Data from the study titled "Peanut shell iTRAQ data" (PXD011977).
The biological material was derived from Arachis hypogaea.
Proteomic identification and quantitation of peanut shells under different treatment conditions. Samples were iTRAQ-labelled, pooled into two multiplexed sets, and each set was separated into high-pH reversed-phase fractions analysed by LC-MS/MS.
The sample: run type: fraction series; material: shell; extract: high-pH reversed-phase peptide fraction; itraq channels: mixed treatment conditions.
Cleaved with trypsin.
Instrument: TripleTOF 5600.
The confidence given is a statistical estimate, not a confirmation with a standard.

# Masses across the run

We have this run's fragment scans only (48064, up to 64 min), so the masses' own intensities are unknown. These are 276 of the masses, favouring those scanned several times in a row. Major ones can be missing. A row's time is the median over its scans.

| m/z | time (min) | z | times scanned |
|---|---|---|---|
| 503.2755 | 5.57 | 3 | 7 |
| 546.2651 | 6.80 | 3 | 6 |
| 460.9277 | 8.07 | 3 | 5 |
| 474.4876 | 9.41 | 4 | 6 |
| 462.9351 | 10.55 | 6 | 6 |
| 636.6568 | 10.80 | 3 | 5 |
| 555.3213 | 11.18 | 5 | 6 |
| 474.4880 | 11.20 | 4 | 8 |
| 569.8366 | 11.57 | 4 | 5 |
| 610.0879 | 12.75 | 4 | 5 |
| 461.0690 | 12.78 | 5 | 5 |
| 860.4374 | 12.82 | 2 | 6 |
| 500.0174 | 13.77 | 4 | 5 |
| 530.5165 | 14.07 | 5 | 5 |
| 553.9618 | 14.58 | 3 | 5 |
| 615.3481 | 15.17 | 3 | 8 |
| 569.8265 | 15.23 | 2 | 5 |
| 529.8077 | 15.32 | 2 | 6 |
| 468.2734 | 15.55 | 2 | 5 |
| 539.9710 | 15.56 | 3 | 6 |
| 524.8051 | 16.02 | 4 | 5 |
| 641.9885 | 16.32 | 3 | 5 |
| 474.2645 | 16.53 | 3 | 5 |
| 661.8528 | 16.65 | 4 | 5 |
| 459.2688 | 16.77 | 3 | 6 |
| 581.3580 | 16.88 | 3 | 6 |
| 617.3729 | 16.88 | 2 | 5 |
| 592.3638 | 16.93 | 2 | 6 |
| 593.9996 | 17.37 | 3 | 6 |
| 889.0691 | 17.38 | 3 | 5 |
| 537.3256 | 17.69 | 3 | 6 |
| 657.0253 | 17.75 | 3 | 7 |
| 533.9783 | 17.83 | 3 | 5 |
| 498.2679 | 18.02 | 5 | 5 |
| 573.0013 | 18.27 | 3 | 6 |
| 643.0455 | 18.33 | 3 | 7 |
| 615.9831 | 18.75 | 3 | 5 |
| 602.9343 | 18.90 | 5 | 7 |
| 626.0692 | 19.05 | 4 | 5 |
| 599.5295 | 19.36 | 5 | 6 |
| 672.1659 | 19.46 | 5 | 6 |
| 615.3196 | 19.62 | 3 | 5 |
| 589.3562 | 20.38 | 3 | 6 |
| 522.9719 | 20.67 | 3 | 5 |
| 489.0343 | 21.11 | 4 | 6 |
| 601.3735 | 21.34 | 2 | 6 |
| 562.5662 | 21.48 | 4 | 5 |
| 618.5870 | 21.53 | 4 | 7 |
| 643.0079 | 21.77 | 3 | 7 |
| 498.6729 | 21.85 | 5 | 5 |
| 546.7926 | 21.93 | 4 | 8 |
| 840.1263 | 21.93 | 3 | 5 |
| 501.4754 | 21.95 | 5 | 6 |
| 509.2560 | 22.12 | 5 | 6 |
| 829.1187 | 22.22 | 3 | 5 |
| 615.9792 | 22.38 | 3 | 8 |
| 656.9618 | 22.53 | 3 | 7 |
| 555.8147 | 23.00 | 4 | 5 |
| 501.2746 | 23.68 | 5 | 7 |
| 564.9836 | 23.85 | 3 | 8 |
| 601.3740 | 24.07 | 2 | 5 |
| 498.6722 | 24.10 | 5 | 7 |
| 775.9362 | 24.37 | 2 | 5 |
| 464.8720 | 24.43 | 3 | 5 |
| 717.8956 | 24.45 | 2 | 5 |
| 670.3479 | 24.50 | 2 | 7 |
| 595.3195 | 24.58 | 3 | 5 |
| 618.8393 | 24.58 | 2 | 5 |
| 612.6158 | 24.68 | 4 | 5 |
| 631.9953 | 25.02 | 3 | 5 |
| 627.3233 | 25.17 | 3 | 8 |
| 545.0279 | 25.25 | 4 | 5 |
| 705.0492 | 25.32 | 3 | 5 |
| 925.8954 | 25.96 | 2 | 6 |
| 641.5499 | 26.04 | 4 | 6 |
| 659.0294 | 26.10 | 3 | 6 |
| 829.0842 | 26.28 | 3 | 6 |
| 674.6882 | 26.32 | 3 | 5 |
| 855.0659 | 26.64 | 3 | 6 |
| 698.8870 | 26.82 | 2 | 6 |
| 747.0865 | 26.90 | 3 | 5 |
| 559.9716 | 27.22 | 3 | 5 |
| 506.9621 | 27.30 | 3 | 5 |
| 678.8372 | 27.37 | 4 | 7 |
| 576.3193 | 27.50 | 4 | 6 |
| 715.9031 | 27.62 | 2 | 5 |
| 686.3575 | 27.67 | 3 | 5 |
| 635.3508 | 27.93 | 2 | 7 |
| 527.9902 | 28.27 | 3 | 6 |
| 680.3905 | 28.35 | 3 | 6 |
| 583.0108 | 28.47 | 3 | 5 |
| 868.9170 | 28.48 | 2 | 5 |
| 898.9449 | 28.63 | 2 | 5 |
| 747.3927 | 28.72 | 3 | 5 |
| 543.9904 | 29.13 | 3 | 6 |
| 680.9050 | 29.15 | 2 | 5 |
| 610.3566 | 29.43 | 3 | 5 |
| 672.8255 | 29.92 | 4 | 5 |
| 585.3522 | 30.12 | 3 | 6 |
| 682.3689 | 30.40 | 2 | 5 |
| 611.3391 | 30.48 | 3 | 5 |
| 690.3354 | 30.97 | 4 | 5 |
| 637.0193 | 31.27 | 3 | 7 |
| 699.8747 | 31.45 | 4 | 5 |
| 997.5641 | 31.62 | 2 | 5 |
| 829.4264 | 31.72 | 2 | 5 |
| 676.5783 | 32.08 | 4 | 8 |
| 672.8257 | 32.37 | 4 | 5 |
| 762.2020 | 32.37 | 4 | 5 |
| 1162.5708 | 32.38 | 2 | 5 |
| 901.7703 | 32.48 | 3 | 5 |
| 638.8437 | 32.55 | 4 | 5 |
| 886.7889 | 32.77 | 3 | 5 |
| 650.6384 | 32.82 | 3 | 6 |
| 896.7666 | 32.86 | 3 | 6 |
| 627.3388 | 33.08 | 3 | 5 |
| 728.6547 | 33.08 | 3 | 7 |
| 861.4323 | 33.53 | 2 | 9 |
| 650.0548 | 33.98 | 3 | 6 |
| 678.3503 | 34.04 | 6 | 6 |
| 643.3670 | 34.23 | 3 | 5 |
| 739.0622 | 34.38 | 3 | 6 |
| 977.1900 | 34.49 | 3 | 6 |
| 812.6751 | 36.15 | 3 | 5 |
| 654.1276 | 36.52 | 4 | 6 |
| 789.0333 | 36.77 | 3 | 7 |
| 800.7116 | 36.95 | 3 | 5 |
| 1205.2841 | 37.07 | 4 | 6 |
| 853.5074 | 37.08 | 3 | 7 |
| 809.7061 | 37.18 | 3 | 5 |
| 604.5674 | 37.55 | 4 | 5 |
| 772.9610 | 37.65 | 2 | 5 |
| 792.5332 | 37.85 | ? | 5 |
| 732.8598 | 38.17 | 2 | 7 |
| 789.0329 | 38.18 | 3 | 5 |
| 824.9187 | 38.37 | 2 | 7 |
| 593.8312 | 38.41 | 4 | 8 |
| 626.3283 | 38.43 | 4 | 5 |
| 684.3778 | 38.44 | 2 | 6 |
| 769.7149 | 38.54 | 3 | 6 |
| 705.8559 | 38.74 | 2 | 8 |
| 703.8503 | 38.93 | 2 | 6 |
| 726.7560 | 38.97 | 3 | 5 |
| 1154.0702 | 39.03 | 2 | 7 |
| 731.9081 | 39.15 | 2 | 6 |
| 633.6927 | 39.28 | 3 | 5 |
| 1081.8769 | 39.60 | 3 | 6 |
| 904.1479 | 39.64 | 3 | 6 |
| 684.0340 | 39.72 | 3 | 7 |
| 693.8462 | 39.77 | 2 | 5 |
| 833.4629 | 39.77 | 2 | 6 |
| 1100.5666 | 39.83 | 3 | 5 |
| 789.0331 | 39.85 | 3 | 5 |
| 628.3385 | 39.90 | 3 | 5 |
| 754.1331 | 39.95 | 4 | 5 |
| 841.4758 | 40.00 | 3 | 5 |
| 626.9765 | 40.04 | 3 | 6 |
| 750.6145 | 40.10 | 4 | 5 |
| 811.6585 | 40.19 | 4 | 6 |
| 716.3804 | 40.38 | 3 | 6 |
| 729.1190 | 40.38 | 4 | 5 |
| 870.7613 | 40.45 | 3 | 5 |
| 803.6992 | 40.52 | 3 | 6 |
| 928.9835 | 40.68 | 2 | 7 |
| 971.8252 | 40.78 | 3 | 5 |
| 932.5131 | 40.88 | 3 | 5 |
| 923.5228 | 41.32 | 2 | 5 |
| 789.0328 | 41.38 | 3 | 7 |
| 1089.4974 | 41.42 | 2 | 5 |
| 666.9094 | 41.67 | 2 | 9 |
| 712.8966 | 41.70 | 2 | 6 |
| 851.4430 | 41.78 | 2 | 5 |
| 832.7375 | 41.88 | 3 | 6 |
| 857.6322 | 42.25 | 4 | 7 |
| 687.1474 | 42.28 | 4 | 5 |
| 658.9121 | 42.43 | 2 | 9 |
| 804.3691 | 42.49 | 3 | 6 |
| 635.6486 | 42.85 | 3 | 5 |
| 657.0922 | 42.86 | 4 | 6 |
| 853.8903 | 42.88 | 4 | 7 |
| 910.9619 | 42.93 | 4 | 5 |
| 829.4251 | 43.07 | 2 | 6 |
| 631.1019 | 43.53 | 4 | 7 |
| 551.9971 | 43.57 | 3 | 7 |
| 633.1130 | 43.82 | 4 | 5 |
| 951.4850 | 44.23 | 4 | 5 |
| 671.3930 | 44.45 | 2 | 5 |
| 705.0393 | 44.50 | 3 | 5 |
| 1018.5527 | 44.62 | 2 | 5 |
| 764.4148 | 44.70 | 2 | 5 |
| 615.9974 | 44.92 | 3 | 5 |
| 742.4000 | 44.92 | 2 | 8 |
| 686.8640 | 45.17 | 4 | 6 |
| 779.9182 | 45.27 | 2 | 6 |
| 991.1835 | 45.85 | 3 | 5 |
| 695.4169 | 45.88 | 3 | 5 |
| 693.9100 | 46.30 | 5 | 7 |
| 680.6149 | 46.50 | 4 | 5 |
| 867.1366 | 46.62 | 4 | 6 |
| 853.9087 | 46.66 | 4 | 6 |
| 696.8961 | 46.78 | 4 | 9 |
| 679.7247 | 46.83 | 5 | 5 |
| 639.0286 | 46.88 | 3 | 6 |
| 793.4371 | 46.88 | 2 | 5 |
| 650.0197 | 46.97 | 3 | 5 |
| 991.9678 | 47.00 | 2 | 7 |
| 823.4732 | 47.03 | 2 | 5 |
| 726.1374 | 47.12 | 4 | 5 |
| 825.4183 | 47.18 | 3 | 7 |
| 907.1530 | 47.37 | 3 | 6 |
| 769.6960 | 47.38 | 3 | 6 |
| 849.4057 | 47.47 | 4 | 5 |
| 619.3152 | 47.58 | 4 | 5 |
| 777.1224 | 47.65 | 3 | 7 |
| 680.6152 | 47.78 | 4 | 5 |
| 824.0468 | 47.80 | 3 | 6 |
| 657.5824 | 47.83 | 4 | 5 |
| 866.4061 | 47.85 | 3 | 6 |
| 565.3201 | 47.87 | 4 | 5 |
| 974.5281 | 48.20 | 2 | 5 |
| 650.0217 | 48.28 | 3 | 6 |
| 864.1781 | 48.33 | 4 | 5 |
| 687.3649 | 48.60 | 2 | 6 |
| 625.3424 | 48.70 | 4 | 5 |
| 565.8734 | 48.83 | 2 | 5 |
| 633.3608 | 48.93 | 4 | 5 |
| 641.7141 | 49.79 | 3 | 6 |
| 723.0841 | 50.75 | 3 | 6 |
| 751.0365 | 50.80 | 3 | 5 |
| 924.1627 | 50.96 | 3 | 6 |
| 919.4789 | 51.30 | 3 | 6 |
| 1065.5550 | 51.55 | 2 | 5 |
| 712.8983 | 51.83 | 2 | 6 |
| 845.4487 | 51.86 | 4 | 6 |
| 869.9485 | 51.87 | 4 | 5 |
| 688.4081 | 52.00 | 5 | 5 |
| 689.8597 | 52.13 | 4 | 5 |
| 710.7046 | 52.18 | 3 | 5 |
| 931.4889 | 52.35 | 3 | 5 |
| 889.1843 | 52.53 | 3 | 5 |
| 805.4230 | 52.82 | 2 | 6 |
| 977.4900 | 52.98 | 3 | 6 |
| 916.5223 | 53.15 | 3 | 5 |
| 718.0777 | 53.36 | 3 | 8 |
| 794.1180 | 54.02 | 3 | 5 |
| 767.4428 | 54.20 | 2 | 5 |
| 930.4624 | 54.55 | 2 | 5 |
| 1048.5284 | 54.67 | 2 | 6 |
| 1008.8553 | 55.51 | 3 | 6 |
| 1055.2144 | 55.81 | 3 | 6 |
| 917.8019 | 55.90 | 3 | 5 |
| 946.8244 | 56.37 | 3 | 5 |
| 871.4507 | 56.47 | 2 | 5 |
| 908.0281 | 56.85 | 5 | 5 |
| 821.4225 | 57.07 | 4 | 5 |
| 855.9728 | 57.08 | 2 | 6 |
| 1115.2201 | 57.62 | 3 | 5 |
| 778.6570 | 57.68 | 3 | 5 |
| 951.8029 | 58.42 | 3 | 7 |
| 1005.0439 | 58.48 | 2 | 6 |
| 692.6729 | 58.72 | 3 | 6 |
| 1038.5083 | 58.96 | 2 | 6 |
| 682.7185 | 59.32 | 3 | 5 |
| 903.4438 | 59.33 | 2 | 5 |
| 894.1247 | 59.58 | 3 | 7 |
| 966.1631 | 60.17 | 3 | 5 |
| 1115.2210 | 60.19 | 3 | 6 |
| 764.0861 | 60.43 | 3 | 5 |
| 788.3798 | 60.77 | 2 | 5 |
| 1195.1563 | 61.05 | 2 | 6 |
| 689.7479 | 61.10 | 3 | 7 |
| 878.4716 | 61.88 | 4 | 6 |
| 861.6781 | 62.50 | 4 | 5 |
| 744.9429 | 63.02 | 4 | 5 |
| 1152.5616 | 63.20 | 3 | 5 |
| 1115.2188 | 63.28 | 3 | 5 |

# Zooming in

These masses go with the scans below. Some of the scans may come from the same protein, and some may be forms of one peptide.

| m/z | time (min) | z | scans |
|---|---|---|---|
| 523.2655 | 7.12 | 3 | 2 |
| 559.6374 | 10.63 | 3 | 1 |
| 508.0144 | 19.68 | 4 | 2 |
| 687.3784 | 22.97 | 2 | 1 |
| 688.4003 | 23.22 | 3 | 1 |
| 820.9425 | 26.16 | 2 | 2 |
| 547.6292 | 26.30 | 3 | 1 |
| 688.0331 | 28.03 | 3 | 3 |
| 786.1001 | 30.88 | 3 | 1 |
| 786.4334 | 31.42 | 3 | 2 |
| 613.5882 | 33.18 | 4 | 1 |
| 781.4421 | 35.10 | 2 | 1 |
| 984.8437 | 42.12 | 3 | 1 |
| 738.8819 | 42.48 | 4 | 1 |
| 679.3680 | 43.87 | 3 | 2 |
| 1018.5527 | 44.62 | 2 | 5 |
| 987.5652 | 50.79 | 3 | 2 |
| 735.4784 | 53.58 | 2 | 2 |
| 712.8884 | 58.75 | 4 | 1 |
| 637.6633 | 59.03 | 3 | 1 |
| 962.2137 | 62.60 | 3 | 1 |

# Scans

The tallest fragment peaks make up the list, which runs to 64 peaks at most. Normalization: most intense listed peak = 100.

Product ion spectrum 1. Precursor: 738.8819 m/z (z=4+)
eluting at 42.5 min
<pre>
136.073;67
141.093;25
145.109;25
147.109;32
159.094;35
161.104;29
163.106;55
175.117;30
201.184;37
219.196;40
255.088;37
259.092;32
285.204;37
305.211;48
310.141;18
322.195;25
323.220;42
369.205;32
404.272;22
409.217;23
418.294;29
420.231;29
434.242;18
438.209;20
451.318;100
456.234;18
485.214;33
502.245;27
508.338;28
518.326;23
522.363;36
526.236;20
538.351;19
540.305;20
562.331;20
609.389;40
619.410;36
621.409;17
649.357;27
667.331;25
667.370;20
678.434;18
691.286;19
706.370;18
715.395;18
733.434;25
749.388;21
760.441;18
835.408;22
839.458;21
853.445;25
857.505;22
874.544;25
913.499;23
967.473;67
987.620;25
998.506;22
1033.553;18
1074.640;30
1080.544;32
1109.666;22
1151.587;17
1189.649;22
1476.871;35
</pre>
Fragment ions: y1 +K(+304.21) = 451.318 | y2 +G = 508.338 | y3 +T = 609.389 | y5 +TF = 857.505 | y8 +FGQ = 1189.649 | b5 = 853.445 | b6 +N = 967.473 | b7 +I = 1080.544 | b8 +A = 1151.587 | b4-18 = 649.357 | PSNW internal = 485.214 | imm. W = 159.094 | whole tag = 305.211
Candidate peptides:
1) (+304.21)-SSTSWNIAPSNWQFGQTFTGK(+304.21): 0.90
From: Expansin (Ahy_A03g016738, A0A445E475)

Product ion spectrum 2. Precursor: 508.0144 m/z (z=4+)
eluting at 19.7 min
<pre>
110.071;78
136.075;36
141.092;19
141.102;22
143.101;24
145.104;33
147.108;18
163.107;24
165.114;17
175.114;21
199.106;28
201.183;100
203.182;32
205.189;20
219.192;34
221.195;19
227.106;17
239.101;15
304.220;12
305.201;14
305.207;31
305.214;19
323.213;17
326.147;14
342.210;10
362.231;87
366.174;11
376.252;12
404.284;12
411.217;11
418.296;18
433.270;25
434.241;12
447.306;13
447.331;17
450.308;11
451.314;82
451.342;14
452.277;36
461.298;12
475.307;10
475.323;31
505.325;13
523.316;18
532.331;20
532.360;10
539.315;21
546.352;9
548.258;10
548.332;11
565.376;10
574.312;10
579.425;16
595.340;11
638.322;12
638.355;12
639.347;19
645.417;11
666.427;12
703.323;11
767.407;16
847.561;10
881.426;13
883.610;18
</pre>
Fragment ions: no assignments
Candidate peptides: no confident match

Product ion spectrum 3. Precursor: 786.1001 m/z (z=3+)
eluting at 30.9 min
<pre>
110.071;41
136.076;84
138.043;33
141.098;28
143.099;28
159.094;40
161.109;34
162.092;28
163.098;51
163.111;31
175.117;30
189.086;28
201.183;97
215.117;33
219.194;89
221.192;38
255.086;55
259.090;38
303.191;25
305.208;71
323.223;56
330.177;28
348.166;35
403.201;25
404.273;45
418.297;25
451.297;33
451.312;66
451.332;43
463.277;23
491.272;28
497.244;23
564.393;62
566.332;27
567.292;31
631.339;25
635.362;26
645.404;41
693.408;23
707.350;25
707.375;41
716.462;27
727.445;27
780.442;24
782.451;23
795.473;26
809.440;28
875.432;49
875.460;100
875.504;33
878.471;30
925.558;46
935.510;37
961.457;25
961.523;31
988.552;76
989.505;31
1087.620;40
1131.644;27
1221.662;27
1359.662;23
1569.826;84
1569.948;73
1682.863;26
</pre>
Fragment ions: y1 +K(+304.21) = 451.312 | y2 +I = 564.393 | y5 +PTY = 925.558 | y9^2+ = 635.362 | b1 +(+304.21)-L = 418.297 | b3 +C(+57.02)E = 707.375 | b5 +PA = 875.460 | b6 +L = 988.552 | b7 +V = 1087.620 | parent-17^3+ = 780.442 | imm. Y = 136.076
Candidate peptides:
1) (+304.21)-LC(+57.02)EPALVAADSPTYIK(+304.21): 0.90
From: Beta-galactosidase (Ahy_B03g068786, A0A445AAT1)

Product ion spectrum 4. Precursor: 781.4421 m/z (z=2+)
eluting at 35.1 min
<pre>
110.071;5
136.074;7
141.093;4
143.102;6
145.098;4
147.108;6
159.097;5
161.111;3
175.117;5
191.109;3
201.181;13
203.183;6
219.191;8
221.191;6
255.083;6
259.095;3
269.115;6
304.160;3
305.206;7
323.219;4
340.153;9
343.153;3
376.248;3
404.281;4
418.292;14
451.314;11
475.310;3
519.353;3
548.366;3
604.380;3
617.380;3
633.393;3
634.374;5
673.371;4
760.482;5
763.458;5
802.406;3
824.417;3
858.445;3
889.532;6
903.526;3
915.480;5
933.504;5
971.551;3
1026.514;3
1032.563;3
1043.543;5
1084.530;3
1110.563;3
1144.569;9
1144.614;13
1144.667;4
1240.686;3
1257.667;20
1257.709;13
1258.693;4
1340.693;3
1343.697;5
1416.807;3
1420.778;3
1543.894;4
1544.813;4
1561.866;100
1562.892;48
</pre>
Fragment ions: y1 +R = 175.117 | y5 = 673.371 | y6 +E = 802.406 | y7 +L = 915.480 | y8 +Q = 1043.543 | y9 +T = 1144.614 | b1 +(+304.21)-L = 418.292 | b2 +T = 519.353 | b4 +QL = 760.482 | b5 +E = 889.532 | y8-17 = 1026.514
Candidate peptides:
1) (+304.21)-LTQLEQELQR: 0.90
From: Uncharacterized protein (Ahy_B06g080370, A0A444YHT1)

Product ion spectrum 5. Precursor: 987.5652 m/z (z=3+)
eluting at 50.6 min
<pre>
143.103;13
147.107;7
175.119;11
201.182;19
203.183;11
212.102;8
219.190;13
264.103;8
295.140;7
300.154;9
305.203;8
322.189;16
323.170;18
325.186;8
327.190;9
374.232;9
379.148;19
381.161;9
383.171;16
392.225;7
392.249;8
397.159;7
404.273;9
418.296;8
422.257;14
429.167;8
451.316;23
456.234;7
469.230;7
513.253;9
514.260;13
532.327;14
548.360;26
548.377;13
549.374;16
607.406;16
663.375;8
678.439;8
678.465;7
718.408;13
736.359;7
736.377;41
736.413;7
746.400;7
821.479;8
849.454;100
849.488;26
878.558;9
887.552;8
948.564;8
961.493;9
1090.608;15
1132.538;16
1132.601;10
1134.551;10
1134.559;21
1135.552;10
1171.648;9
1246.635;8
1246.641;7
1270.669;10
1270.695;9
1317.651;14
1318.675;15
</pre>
Fragment ions: y1 +K(+304.21) = 451.316 | y3 +GV = 607.406 | y4 +A = 678.439 | y6 +SL = 878.558 | b4 = 736.377 | b5 +I = 849.454 | b9 = 1270.695 | PPQ internal = 323.170 | PQV internal = 325.186
Candidate peptides:
1) (+304.21)-TSQDIPPQVIQTLAQSASLAGVK(+304.21): 0.90
From: 4-hydroxy-tetrahydrodipicolinate synthase (Ahy_B04g071744, A0A444ZLG2)

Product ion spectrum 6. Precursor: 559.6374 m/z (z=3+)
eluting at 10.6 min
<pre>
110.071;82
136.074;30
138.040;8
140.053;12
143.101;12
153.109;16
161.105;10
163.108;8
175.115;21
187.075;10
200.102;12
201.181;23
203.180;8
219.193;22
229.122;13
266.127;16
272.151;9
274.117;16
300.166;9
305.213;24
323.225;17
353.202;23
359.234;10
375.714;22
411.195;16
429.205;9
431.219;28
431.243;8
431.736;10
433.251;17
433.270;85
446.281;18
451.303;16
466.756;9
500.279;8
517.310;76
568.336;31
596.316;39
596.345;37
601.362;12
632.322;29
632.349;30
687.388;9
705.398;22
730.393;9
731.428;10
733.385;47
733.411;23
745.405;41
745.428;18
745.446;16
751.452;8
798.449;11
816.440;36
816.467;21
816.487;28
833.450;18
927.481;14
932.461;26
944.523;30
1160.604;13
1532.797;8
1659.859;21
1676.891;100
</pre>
Fragment ions: y1 +R = 175.115 | y3 +IA = 359.234 | y5 +AS = 517.310 | y7 +LD = 745.428 | y8 +A = 816.467 | y9 +Q = 944.523 | b1 +(+304.21)-Q = 433.270 | b2 +Y = 596.345 | b3 +H = 733.385 | b5^2+ +QA = 466.756 | b7 +LD = 1160.604 | y5-17 = 500.279 | y8-18 = 798.449 | y9-17 = 927.481 | a2 = 568.336 | a3 = 705.398 | imm. H = 110.071 | imm. Y = 136.074 | whole tag = 305.213
Candidate peptides:
1) (+304.21)-QYHQALDASIAR: 0.99
From: galactinol--sucrose galactosyltransferase (Ahy_A01g001246, A0A445EMH6)

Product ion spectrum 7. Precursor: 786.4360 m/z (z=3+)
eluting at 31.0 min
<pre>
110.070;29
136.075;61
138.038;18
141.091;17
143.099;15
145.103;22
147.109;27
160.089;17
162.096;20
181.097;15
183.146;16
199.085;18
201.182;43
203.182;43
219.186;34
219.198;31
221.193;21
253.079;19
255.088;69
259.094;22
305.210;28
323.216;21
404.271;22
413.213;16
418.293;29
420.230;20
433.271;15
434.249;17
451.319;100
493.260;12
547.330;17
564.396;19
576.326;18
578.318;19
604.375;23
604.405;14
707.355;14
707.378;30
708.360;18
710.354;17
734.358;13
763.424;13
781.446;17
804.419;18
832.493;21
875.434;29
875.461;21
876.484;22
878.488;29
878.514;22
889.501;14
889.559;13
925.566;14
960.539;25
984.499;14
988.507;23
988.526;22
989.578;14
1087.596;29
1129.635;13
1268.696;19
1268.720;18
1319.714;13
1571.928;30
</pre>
Fragment ions: y1 +K(+304.21) = 451.319 | y2 +I = 564.396 | y5 +PTY = 925.566 | b1 +(+304.21)-L = 418.293 | b2 +C(+57.02) = 578.318 | b3 +E = 707.378 | b4 +P = 804.419 | b5 +A = 875.461 | b6 +L = 988.526 | b7 +V = 1087.596 | a6 = 960.539 | imm. Y = 136.075 | whole tag = 305.210
Candidate peptides:
1) (+304.21)-LC(+57.02)EPALVAADSPTYIK(+304.21) via the M+1 peak: 0.99
From: Beta-galactosidase (Ahy_B03g068786, A0A445AAT1)

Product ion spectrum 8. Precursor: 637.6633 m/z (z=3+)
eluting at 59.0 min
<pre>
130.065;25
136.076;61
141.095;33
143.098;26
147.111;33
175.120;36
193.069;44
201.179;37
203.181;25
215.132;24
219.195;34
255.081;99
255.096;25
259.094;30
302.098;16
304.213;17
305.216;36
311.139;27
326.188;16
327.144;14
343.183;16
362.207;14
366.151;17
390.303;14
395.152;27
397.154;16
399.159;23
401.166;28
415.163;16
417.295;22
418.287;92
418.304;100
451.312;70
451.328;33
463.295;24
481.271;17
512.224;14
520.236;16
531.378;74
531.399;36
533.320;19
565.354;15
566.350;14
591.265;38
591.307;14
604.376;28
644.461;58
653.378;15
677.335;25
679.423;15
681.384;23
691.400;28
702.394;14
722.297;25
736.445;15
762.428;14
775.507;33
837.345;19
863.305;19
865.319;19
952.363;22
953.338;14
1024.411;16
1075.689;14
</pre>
Fragment ions: y1 +R = 175.120 | y4 +C(+57.02)NA = 520.236 | y5 +A = 591.265 | y6 +M = 722.297 | y7 +D = 837.345 | y8 +D = 952.363 | b1 +(+304.21)-I = 418.304 | b2 +I = 531.378 | b3 +L = 644.461 | b4 +M = 775.507 | a1 = 390.303 | ADD internal = 302.098
Candidate peptides:
1) (+304.21)-IILMLADDMAC(+57.02)NAR: 0.99
From: GPI-anchor transamidase (Ahy_B04g072845, A0A444ZNW8)

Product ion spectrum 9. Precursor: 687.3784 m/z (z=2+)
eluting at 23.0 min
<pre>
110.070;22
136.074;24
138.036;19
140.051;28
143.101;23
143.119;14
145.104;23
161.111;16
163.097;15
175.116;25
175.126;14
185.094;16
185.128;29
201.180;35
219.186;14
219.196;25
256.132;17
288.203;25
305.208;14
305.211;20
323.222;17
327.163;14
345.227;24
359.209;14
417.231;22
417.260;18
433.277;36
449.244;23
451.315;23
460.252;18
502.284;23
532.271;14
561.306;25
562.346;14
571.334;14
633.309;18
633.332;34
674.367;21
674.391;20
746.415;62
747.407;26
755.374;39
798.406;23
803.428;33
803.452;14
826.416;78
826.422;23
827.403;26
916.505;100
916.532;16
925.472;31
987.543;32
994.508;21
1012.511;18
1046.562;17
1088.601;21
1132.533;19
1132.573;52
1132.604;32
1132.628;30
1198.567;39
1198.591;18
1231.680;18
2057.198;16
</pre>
Fragment ions: y1 +R = 175.116 | y3 +VA = 345.227 | y4 +D = 460.252 | y5 +T = 561.306 | y6 +I = 674.391 | y7 +E = 803.428 | y8 +L = 916.505 | y9 +A = 987.543 | y10 +T = 1088.601 | b2 +IA = 185.128 | b6 = 571.334
Candidate peptides:
1) IATTALEITDVAR: 0.99
From: Uncharacterized protein (Ahy_A03g011677, A0A445DRF1)

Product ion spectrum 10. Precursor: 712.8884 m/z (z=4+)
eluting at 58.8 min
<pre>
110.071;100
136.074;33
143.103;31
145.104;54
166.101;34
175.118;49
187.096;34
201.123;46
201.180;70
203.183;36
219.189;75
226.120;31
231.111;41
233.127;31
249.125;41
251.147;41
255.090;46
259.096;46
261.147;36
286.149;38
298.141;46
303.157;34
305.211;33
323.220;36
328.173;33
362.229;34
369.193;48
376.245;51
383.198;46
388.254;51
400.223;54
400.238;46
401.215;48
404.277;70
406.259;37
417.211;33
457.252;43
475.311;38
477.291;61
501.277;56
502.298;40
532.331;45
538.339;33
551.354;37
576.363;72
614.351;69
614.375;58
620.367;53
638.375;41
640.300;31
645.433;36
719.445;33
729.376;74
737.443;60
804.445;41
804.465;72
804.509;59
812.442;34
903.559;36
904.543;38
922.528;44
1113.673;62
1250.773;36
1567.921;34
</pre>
Fragment ions: y1 +R = 175.118 | y3 +PQ = 400.223 | y4 +T = 501.277 | y4^2+ = 251.147 | y5 +I = 614.351 | y6 +D = 729.376 | b1 +(+304.21)-T = 406.259 | b2 +A = 477.291 | b3 +V = 576.363 | b5 +LD = 804.465 | b6 +V = 903.559 | b8 +PL = 1113.673 | b12 = 1567.921 | b14^2+ +FE = 922.528 | y2-17 = 286.149 | y3-17 = 383.198 | imm. H = 110.071 | whole tag = 305.211
Candidate peptides:
1) (+304.21)-TAVLDVPLHLFGFEFEDITPQR: 0.99
From: Thioesterase domain-containing protein (Ahy_B03g065151, A0A445A105)

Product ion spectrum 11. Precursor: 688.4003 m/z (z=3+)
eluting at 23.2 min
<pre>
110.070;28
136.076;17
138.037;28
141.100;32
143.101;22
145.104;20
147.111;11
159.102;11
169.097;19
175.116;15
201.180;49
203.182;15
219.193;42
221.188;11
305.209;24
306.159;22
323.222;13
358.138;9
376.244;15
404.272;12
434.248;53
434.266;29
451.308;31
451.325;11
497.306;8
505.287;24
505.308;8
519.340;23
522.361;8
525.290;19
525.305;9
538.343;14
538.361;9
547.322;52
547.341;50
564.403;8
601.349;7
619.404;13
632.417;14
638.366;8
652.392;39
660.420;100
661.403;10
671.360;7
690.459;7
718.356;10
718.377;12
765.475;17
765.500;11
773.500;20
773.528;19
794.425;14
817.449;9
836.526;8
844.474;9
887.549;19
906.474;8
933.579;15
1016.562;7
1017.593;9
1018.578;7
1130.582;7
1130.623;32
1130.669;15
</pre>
Fragment ions: y1 +K(+304.21) = 451.325 | y2 +S = 538.343 | y3 +N = 652.392 | y4 +L = 765.475 | y5 +A = 836.526 | y6 +P = 933.579 | b1 +(+304.21)-E = 434.248 | b2 +L = 547.341 | b3 +I = 660.420 | b4 +I = 773.500 | b6 +GG = 887.549 | b8 +EN = 1130.623 | a2 = 519.340 | a3 = 632.417 | GGEN internal = 358.138
Candidate peptides:
1) (+304.21)-ELIIGGENPALNSK(+304.21): 0.99
From: 4-hydroxy-tetrahydrodipicolinate synthase (Ahy_B04g071744, A0A444ZLG2)

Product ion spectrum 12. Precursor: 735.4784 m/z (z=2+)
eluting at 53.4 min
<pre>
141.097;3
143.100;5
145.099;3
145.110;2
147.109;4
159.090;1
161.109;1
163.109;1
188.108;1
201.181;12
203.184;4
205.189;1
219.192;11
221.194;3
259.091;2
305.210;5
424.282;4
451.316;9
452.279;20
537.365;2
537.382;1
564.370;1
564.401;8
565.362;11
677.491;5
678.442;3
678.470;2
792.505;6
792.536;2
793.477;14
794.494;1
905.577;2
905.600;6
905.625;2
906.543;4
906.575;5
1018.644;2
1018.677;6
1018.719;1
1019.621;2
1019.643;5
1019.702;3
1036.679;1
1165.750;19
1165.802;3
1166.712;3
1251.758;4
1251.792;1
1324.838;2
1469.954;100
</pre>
Fragment ions: y1 +K(+304.21) = 451.316 | y2 +L = 564.401 | y3 +L = 677.491 | y4 +D = 792.505 | y5 +L = 905.600 | y6 +I = 1018.677 | b1 +(+304.21)-F = 452.279 | b2 +I = 565.362 | b3 +L = 678.442 | b4 +D = 793.477 | b5 +L = 906.575 | b6 +L = 1019.643 | a1 = 424.282 | a2 = 537.365 | parent = 1469.954 | whole tag = 305.210
Candidate peptides:
1) (+304.21)-FILDLLK(+304.21): 0.99
From: 60S ribosomal protein L17 (Ahy_B03g066583, A0A445A4B5)

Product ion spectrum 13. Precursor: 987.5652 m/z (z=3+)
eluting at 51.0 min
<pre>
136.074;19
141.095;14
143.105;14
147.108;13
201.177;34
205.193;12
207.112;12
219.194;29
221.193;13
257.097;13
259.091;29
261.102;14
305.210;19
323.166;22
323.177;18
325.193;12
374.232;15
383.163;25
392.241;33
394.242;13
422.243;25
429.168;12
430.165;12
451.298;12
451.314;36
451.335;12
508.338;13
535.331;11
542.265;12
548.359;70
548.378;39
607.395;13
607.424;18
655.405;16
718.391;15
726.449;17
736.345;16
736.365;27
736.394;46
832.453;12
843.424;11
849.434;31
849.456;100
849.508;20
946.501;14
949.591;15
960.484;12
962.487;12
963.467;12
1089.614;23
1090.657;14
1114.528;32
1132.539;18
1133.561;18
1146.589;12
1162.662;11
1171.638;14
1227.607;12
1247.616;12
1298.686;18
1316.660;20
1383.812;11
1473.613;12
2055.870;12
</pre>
The same precursor as scan 5 and at about the same time. Shared peaks include that scan's b4, b5, y1 and y3.
Fragment ions: y1 +K(+304.21) = 451.314 | y3 +GV = 607.395 | y7 = 949.591 | b4 = 736.365 | b5 +I = 849.456 | b6 +P = 946.501 | b8 +PQ = 1171.638 | whole tag = 305.210
Candidate peptides:
1) (+304.21)-TSQDIPPQVIQTLAQSASLAGVK(+304.21): 0.90
From: 4-hydroxy-tetrahydrodipicolinate synthase (Ahy_B04g071744, A0A444ZLG2)

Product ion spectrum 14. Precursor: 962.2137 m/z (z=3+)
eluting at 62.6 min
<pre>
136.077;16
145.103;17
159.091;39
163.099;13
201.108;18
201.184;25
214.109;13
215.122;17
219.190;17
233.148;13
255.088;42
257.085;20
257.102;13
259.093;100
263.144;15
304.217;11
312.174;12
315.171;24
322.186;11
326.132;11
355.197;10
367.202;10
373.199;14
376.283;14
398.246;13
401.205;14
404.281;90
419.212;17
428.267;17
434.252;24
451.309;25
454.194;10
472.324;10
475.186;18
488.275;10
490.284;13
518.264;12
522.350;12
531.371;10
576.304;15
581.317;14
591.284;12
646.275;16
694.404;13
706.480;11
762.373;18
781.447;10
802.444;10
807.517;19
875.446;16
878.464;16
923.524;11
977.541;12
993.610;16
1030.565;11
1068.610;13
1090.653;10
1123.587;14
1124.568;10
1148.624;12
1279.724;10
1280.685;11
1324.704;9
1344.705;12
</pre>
Fragment ions: y1 +K(+304.21) = 451.309 | y2 +A = 522.350 | y4 +AL = 706.480 | y5 +T = 807.517 | y6 +W = 993.610 | b1 +(+304.21)-E = 434.252 | b2 +F = 581.317 | b3 +I = 694.404 | b5 +TQ = 923.524 | b7 +AE = 1123.587 | b6-17 = 977.541 | imm. W = 159.091
Candidate peptides:
1) (+304.21)-EFITQAEVGVGLETLWTALAK(+304.21): 0.90
From: Bet v I/Major latex protein domain-containing protein (Ahy_A03g014834, A0A445DYQ3)

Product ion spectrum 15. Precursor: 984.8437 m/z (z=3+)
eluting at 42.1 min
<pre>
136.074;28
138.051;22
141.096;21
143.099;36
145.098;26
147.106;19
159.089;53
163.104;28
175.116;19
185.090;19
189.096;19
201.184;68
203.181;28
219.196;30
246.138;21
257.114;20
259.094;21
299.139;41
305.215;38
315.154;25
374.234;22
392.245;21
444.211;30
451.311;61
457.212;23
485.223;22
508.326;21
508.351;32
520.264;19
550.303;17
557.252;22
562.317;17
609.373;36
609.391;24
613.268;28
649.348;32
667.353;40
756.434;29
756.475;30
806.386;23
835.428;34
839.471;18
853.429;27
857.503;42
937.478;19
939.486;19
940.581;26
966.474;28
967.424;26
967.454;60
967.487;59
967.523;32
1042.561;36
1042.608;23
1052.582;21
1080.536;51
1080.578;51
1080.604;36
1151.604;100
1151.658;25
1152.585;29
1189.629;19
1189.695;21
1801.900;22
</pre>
The same neutral mass as scan 1, at another charge and at about the same time. Recurring here: scan 1's b5, b6, b8, y1, y3, y5 and y8.
Fragment ions: y1 +K(+304.21) = 451.311 | y3 +TG = 609.391 | y5 +TF = 857.503 | y8 +FGQ = 1189.629 | y13 = 1801.900 | b1 +(+304.21)-S = 392.245 | b4 +STS = 667.353 | b5 +W = 853.429 | b6 +N = 967.487 | b7 +I = 1080.578 | b8 +A = 1151.604 | b3-18 = 562.317 | b4-18 = 649.348 | b5-18 = 835.428 | a6 = 939.486 | PSNWQ internal = 613.268 | imm. W = 159.089 | whole tag = 305.215
Candidate peptides:
1) (+304.21)-SSTSWNIAPSNWQFGQTFTGK(+304.21): 0.99
From: Expansin (Ahy_A03g016738, A0A445E475)

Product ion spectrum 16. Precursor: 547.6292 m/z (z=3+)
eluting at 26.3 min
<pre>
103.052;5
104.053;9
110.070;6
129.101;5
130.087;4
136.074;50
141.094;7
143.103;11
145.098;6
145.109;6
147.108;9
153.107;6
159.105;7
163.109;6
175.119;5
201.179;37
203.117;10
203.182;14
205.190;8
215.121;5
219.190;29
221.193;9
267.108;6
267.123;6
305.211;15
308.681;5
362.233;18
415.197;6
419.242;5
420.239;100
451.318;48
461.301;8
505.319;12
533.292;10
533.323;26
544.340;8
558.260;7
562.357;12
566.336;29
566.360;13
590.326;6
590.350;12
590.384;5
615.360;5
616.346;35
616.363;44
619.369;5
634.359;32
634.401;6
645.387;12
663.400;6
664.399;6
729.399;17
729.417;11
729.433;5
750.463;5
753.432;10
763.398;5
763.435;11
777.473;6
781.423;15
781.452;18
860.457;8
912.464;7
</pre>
Fragment ions: y1 +K(+304.21) = 451.318 | y2 +D = 566.336 | y3 +Y = 729.417 | y4 +M = 860.457 | b1 +(+304.21)-D = 420.239 | b2 +L = 533.323 | b3 +T = 634.359 | b4 +F = 781.452 | b5 +M = 912.464 | b3-18 = 616.363 | b4-18 = 763.435 | a2 = 505.319 | imm. M = 104.053 | imm. Y = 136.074 | whole tag = 305.211
Candidate peptides:
1) (+304.21)-DLTFMYDK(+304.21): 0.99
From: Prephenate dehydrogenase (PDH, A0A217FAR5)

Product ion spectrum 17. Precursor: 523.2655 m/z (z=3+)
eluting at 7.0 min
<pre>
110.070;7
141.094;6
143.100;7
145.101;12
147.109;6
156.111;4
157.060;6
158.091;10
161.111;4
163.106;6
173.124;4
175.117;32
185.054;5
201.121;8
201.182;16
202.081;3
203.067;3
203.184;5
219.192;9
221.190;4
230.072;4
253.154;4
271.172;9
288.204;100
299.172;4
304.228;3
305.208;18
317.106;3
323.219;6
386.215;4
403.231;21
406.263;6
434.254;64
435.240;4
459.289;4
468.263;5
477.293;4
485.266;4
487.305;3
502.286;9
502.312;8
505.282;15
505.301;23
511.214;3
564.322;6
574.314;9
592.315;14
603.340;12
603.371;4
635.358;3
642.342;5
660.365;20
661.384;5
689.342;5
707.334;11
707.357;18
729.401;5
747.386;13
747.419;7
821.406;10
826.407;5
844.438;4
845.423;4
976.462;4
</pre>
Fragment ions: y1 +R = 175.117 | y2 +L = 288.204 | y3 +D = 403.231 | y5 +TV = 603.340 | y6 +G = 660.365 | y7 +S = 747.386 | y9 +DN = 976.462 | b1 +(+304.21)-E = 434.254 | b2 +A = 505.301 | b3 +S = 592.315 | b4 +D = 707.357 | b5 +N = 821.406 | y1-17 = 158.091 | y2-17 = 271.172 | y4-17 = 485.266 | y7-18 = 729.401 | b3-18 = 574.314 | b4-18 = 689.342 | a1 = 406.263 | a2 = 477.293 | a3 = 564.322 | SD-18 internal = 185.054 | TV internal = 201.121 | NS internal = 202.081 | SD internal = 203.067 | SDN internal = 317.106
Candidate peptides:
1) (+304.21)-EASDNSGTVDLR: 0.99
From: FG-GAP repeat-containing protein (Ahy_B05g079284, A0A444Z9E2)

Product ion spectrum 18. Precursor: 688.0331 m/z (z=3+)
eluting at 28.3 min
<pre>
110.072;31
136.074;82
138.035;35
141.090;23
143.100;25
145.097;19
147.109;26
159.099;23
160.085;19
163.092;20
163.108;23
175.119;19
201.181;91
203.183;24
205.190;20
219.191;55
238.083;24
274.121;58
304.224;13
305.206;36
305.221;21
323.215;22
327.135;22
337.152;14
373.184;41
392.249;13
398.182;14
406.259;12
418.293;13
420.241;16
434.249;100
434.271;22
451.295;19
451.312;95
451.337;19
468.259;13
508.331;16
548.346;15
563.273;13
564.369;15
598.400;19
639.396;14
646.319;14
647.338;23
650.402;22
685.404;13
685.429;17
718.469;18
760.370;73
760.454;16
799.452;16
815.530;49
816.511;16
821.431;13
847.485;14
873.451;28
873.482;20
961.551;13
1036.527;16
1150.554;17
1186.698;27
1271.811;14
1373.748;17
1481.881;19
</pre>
Fragment ions: y1 +K(+304.21) = 451.312 | y3 +SF = 685.404 | y4 +N = 799.452 | b1 +(+304.21)-E = 434.249 | b3 +PN(+0.98) = 646.319 | b4 +N = 760.370 | b5 +L = 873.451 | b7 +YN = 1150.554 | a1 = 406.259 | imm. Y = 136.074 | whole tag = 305.206
Candidate peptides:
1) (+304.21)-EPN(+0.98)NLYNLNSFK(+304.21): 0.80
2) (+304.21)-EPNN(+0.98)LYNLNSFK(+304.21): 0.15
Positional isomers that this scan does not fully resolve.
From: 60S ribosomal protein (Ahy_B09g095098, A0A444XCX8)

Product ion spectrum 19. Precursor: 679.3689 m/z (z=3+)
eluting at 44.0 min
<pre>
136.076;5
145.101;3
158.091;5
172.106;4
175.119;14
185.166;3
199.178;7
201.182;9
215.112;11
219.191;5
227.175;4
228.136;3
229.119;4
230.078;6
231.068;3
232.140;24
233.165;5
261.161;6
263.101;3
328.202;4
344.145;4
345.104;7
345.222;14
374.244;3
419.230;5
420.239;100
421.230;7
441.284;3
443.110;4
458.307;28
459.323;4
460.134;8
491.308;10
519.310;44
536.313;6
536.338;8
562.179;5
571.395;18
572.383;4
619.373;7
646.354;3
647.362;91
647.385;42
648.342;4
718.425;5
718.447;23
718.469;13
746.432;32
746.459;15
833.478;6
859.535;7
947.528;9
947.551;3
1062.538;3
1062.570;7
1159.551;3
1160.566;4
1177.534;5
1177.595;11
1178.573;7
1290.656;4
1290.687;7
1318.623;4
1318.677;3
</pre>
Fragment ions: y1 +R = 175.119 | y2 +G = 232.140 | y3 +I = 345.222 | y4 +L = 458.307 | y5 +I = 571.395 | y6 +F = 718.469 | y7 +D = 833.478 | y8 +N = 947.528 | y9 +D = 1062.570 | y10 +D = 1177.595 | y11 +L = 1290.656 | b1 +(+304.21)-D = 420.239 | b2 +V = 519.310 | b3 +Q = 647.362 | b4 +V = 746.432 | b5 +L = 859.535 | b9 = 1318.623 | y1-17 = 158.091 | y2-17 = 215.112 | y3-17 = 328.202 | y4-17 = 441.284 | y10-18 = 1159.551 | y10-17 = 1160.566 | a2 = 491.308 | a3 = 619.373 | IL-28 internal = 199.178 | IL internal = 227.175 | VQ internal = 228.136 | LD internal = 229.119 | DN internal = 230.078 | FI-28 internal = 233.165 | FI internal = 261.161 | DF internal = 263.101 | LDD internal = 344.145 | DDN internal = 345.104 | FIL internal = 374.244 | DDND internal = 460.134
Candidate peptides:
1) (+304.21)-DVQVLDDNDFILIGR: 0.99
From: 4-hydroxy-tetrahydrodipicolinate synthase (Ahy_B04g071744, A0A444ZLG2)

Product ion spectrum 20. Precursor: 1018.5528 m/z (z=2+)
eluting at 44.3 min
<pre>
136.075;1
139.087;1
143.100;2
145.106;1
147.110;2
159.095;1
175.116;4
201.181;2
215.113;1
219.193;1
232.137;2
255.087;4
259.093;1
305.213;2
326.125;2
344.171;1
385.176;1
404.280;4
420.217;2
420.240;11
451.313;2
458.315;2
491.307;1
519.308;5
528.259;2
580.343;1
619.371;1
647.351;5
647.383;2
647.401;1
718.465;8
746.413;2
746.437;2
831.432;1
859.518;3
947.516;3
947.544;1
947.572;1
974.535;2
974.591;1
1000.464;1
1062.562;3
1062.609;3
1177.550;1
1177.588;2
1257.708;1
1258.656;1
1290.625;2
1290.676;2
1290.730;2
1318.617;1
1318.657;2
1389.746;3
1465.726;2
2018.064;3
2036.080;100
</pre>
Same neutral mass as scan 19, at another charge and at about the same time. Shared peaks include that scan's y1, y2, y4, y6, y8, y9, y10 and y11.
Fragment ions: y1 +R = 175.116 | y2 +G = 232.137 | y4 +LI = 458.315 | y6 +FI = 718.465 | y8 +ND = 947.544 | y9 +D = 1062.562 | y10 +D = 1177.588 | y11 +L = 1290.676 | y12 +V = 1389.746 | b1 +(+304.21)-D = 420.240 | b2 +V = 519.308 | b4 +QV = 746.437 | b5 +L = 859.518 | b6 +D = 974.535 | b9 +DND = 1318.657 | b10 +F = 1465.726 | y2-17 = 215.113 | a2 = 491.307 | a3 = 619.371 | whole tag = 305.213
Candidate peptides:
1) (+304.21)-DVQVLDDNDFILIGR: 0.99
From: 4-hydroxy-tetrahydrodipicolinate synthase (Ahy_B04g071744, A0A444ZLG2)

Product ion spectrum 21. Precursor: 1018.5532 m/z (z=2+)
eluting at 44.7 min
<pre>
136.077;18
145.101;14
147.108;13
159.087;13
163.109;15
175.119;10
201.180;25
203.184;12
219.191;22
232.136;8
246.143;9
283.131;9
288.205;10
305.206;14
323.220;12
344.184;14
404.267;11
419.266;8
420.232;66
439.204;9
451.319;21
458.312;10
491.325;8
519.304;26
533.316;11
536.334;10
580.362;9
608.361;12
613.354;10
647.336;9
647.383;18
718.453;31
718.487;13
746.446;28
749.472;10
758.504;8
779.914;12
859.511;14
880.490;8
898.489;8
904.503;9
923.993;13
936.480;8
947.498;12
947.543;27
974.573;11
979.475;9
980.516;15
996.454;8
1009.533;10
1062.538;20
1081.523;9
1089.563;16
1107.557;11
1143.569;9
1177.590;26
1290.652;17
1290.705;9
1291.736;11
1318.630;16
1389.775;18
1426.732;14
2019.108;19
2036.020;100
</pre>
Same precursor as scan 20 and at about the same time. The peaks in common include scan 20's y1, y2, y4, y6, y8, y9, y10 and y11.
Fragment ions: y1 +R = 175.119 | y2 +G = 232.136 | y4 +LI = 458.312 | y6 +FI = 718.453 | y8 +ND = 947.543 | y9 +D = 1062.538 | y10 +D = 1177.590 | y11 +L = 1290.652 | b1 +(+304.21)-D = 420.232 | b2 +V = 519.304 | b4 +QV = 746.446 | b5 +L = 859.511 | b7 +DD = 1089.563 | b9 +ND = 1318.630 | parent-18^2+ = 1009.533
Candidate peptides:
1) (+304.21)-DVQVLDDNDFILIGR: 0.99
From: 4-hydroxy-tetrahydrodipicolinate synthase (Ahy_B04g071744, A0A444ZLG2)

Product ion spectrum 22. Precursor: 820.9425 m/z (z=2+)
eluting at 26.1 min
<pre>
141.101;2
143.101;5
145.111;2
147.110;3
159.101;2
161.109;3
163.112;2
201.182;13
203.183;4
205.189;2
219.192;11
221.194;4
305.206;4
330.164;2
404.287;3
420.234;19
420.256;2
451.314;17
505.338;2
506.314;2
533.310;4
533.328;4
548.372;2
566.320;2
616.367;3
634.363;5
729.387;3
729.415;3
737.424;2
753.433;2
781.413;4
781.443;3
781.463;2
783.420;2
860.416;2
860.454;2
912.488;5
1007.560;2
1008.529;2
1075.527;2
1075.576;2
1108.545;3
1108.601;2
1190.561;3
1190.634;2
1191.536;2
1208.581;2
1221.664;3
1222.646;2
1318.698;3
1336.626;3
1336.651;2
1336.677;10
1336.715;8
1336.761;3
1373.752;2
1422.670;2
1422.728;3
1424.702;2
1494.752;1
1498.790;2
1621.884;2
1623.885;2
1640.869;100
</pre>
Same neutral mass as scan 16, at another charge and at about the same time. The peaks in common include scan 16's b1, b2, b3, b4, y1, y3 and y4.
Fragment ions: y1 +K(+304.21) = 451.314 | y3 +YD = 729.415 | y4 +M = 860.454 | y6 +TF = 1108.545 | y7 +L = 1221.664 | b1 +(+304.21)-D = 420.234 | b2 +L = 533.328 | b3 +T = 634.363 | b4 +F = 781.443 | b5 +M = 912.488 | b6 +Y = 1075.527 | b7 +D = 1190.561 | b3-18 = 616.367 | a2 = 505.338 | parent = 1640.869
Candidate peptides:
1) (+304.21)-DLTFMYDK(+304.21): 0.99
From: Prephenate dehydrogenase (PDH, A0A217FAR5)

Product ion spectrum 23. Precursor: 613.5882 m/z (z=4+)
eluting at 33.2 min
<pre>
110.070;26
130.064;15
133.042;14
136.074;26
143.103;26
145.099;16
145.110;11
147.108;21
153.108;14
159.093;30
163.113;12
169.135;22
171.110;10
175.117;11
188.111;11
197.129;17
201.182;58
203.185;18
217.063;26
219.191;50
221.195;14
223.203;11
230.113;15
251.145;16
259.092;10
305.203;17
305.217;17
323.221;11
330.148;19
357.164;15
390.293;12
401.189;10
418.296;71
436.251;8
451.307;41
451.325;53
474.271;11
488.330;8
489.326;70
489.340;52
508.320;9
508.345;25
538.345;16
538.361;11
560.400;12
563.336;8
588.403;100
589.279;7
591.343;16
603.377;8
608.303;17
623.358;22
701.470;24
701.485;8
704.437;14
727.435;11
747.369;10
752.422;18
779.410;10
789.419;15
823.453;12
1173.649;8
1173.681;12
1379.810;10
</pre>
Fragment ions: y1 +K(+304.21) = 451.325 | y2 +G = 508.345 | y3 +D = 623.358 | y4 +E = 752.422 | y5 +A = 823.453 | b1 +(+304.21)-I = 418.296 | b2 +A = 489.340 | b3 +V = 588.403 | b4 +I = 701.485 | b9 = 1173.681 | a3 = 560.400 | PVC(+57.02) internal = 357.164 | whole tag = 305.217
Candidate peptides:
1) (+304.21)-IAVITQGADPVC(+57.02)VAEDGK(+304.21): 0.99
From: Adenosine kinase (Ahy_A02g005504, A0A445E7D6)

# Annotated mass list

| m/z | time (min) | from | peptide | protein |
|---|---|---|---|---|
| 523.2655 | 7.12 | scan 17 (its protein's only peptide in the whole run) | (+304.21)-EASDNSGTVDLR | FG-GAP repeat-containing protein (A0A444Z9E2) (rests on one peptide) |
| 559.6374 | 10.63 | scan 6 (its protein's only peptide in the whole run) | (+304.21)-QYHQALDASIAR | galactinol--sucrose galactosyltransferase (A0A445EMH6) (rests on one peptide) |
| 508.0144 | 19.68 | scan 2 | no label | - |
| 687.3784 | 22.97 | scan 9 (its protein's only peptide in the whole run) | IATTALEITDVAR | Uncharacterized protein (A0A445DRF1) (rests on one peptide) |
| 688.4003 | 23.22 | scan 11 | (+304.21)-ELIIGGENPALNSK(+304.21) | 4-hydroxy-tetrahydrodipicolinate synthase (A0A444ZLG2) |
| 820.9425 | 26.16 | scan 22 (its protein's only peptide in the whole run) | (+304.21)-DLTFMYDK(+304.21) | PDH (rests on one peptide) |
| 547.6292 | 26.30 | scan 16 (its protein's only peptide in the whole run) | (+304.21)-DLTFMYDK(+304.21) | PDH (rests on one peptide) |
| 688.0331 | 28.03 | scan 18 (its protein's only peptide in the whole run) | (+304.21)-EPN(+0.98)NLYNLNSFK(+304.21) (site uncertain) | 60S ribosomal protein (A0A444XCX8) (rests on one peptide) |
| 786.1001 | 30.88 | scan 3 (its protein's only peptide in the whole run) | (+304.21)-LC(+57.02)EPALVAADSPTYIK(+304.21) | Beta-galactosidase (A0A445AAT1) (rests on one peptide) |
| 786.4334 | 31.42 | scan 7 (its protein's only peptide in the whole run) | (+304.21)-LC(+57.02)EPALVAADSPTYIK(+304.21) via the M+1 peak | Beta-galactosidase (A0A445AAT1) (rests on one peptide) |
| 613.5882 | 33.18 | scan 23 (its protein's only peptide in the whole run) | (+304.21)-IAVITQGADPVC(+57.02)VAEDGK(+304.21) | Adenosine kinase (A0A445E7D6) (rests on one peptide) |
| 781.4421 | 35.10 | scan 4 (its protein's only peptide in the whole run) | (+304.21)-LTQLEQELQR | Uncharacterized protein (A0A444YHT1) (rests on one peptide) |
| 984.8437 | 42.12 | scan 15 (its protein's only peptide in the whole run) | (+304.21)-SSTSWNIAPSNWQFGQTFTGK(+304.21) | Expansin (A0A445E475) (rests on one peptide) |
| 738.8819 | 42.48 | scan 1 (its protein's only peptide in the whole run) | (+304.21)-SSTSWNIAPSNWQFGQTFTGK(+304.21) | Expansin (A0A445E475) (rests on one peptide) |
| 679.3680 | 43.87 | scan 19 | (+304.21)-DVQVLDDNDFILIGR | 4-hydroxy-tetrahydrodipicolinate synthase (A0A444ZLG2) |
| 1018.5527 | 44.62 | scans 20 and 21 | (+304.21)-DVQVLDDNDFILIGR | 4-hydroxy-tetrahydrodipicolinate synthase (A0A444ZLG2) |
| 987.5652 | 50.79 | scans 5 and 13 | (+304.21)-TSQDIPPQVIQTLAQSASLAGVK(+304.21) | 4-hydroxy-tetrahydrodipicolinate synthase (A0A444ZLG2) |
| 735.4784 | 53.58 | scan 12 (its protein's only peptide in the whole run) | (+304.21)-FILDLLK(+304.21) | 60S ribosomal protein L17 (A0A445A4B5) (rests on one peptide) |
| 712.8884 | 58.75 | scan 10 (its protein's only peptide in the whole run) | (+304.21)-TAVLDVPLHLFGFEFEDITPQR | Thioesterase domain-containing protein (A0A445A105) (rests on one peptide) |
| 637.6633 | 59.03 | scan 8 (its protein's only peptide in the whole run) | (+304.21)-IILMLADDMAC(+57.02)NAR | GPI-anchor transamidase (A0A444ZNW8) (rests on one peptide) |
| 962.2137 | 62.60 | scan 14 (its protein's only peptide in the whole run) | (+304.21)-EFITQAEVGVGLETLWTALAK(+304.21) | Bet v I/Major latex protein domain-containing protein (A0A445DYQ3) (rests on one peptide) |

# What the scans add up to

- Scans 5, 11, 13, 19, 20 and 21: 3 peptides of 4-hydroxy-tetrahydrodipicolinate synthase (Ahy_B04g071744, A0A444ZLG2). These scans cover residues 268-290, 342-355 and 418-432 of its 433 residues.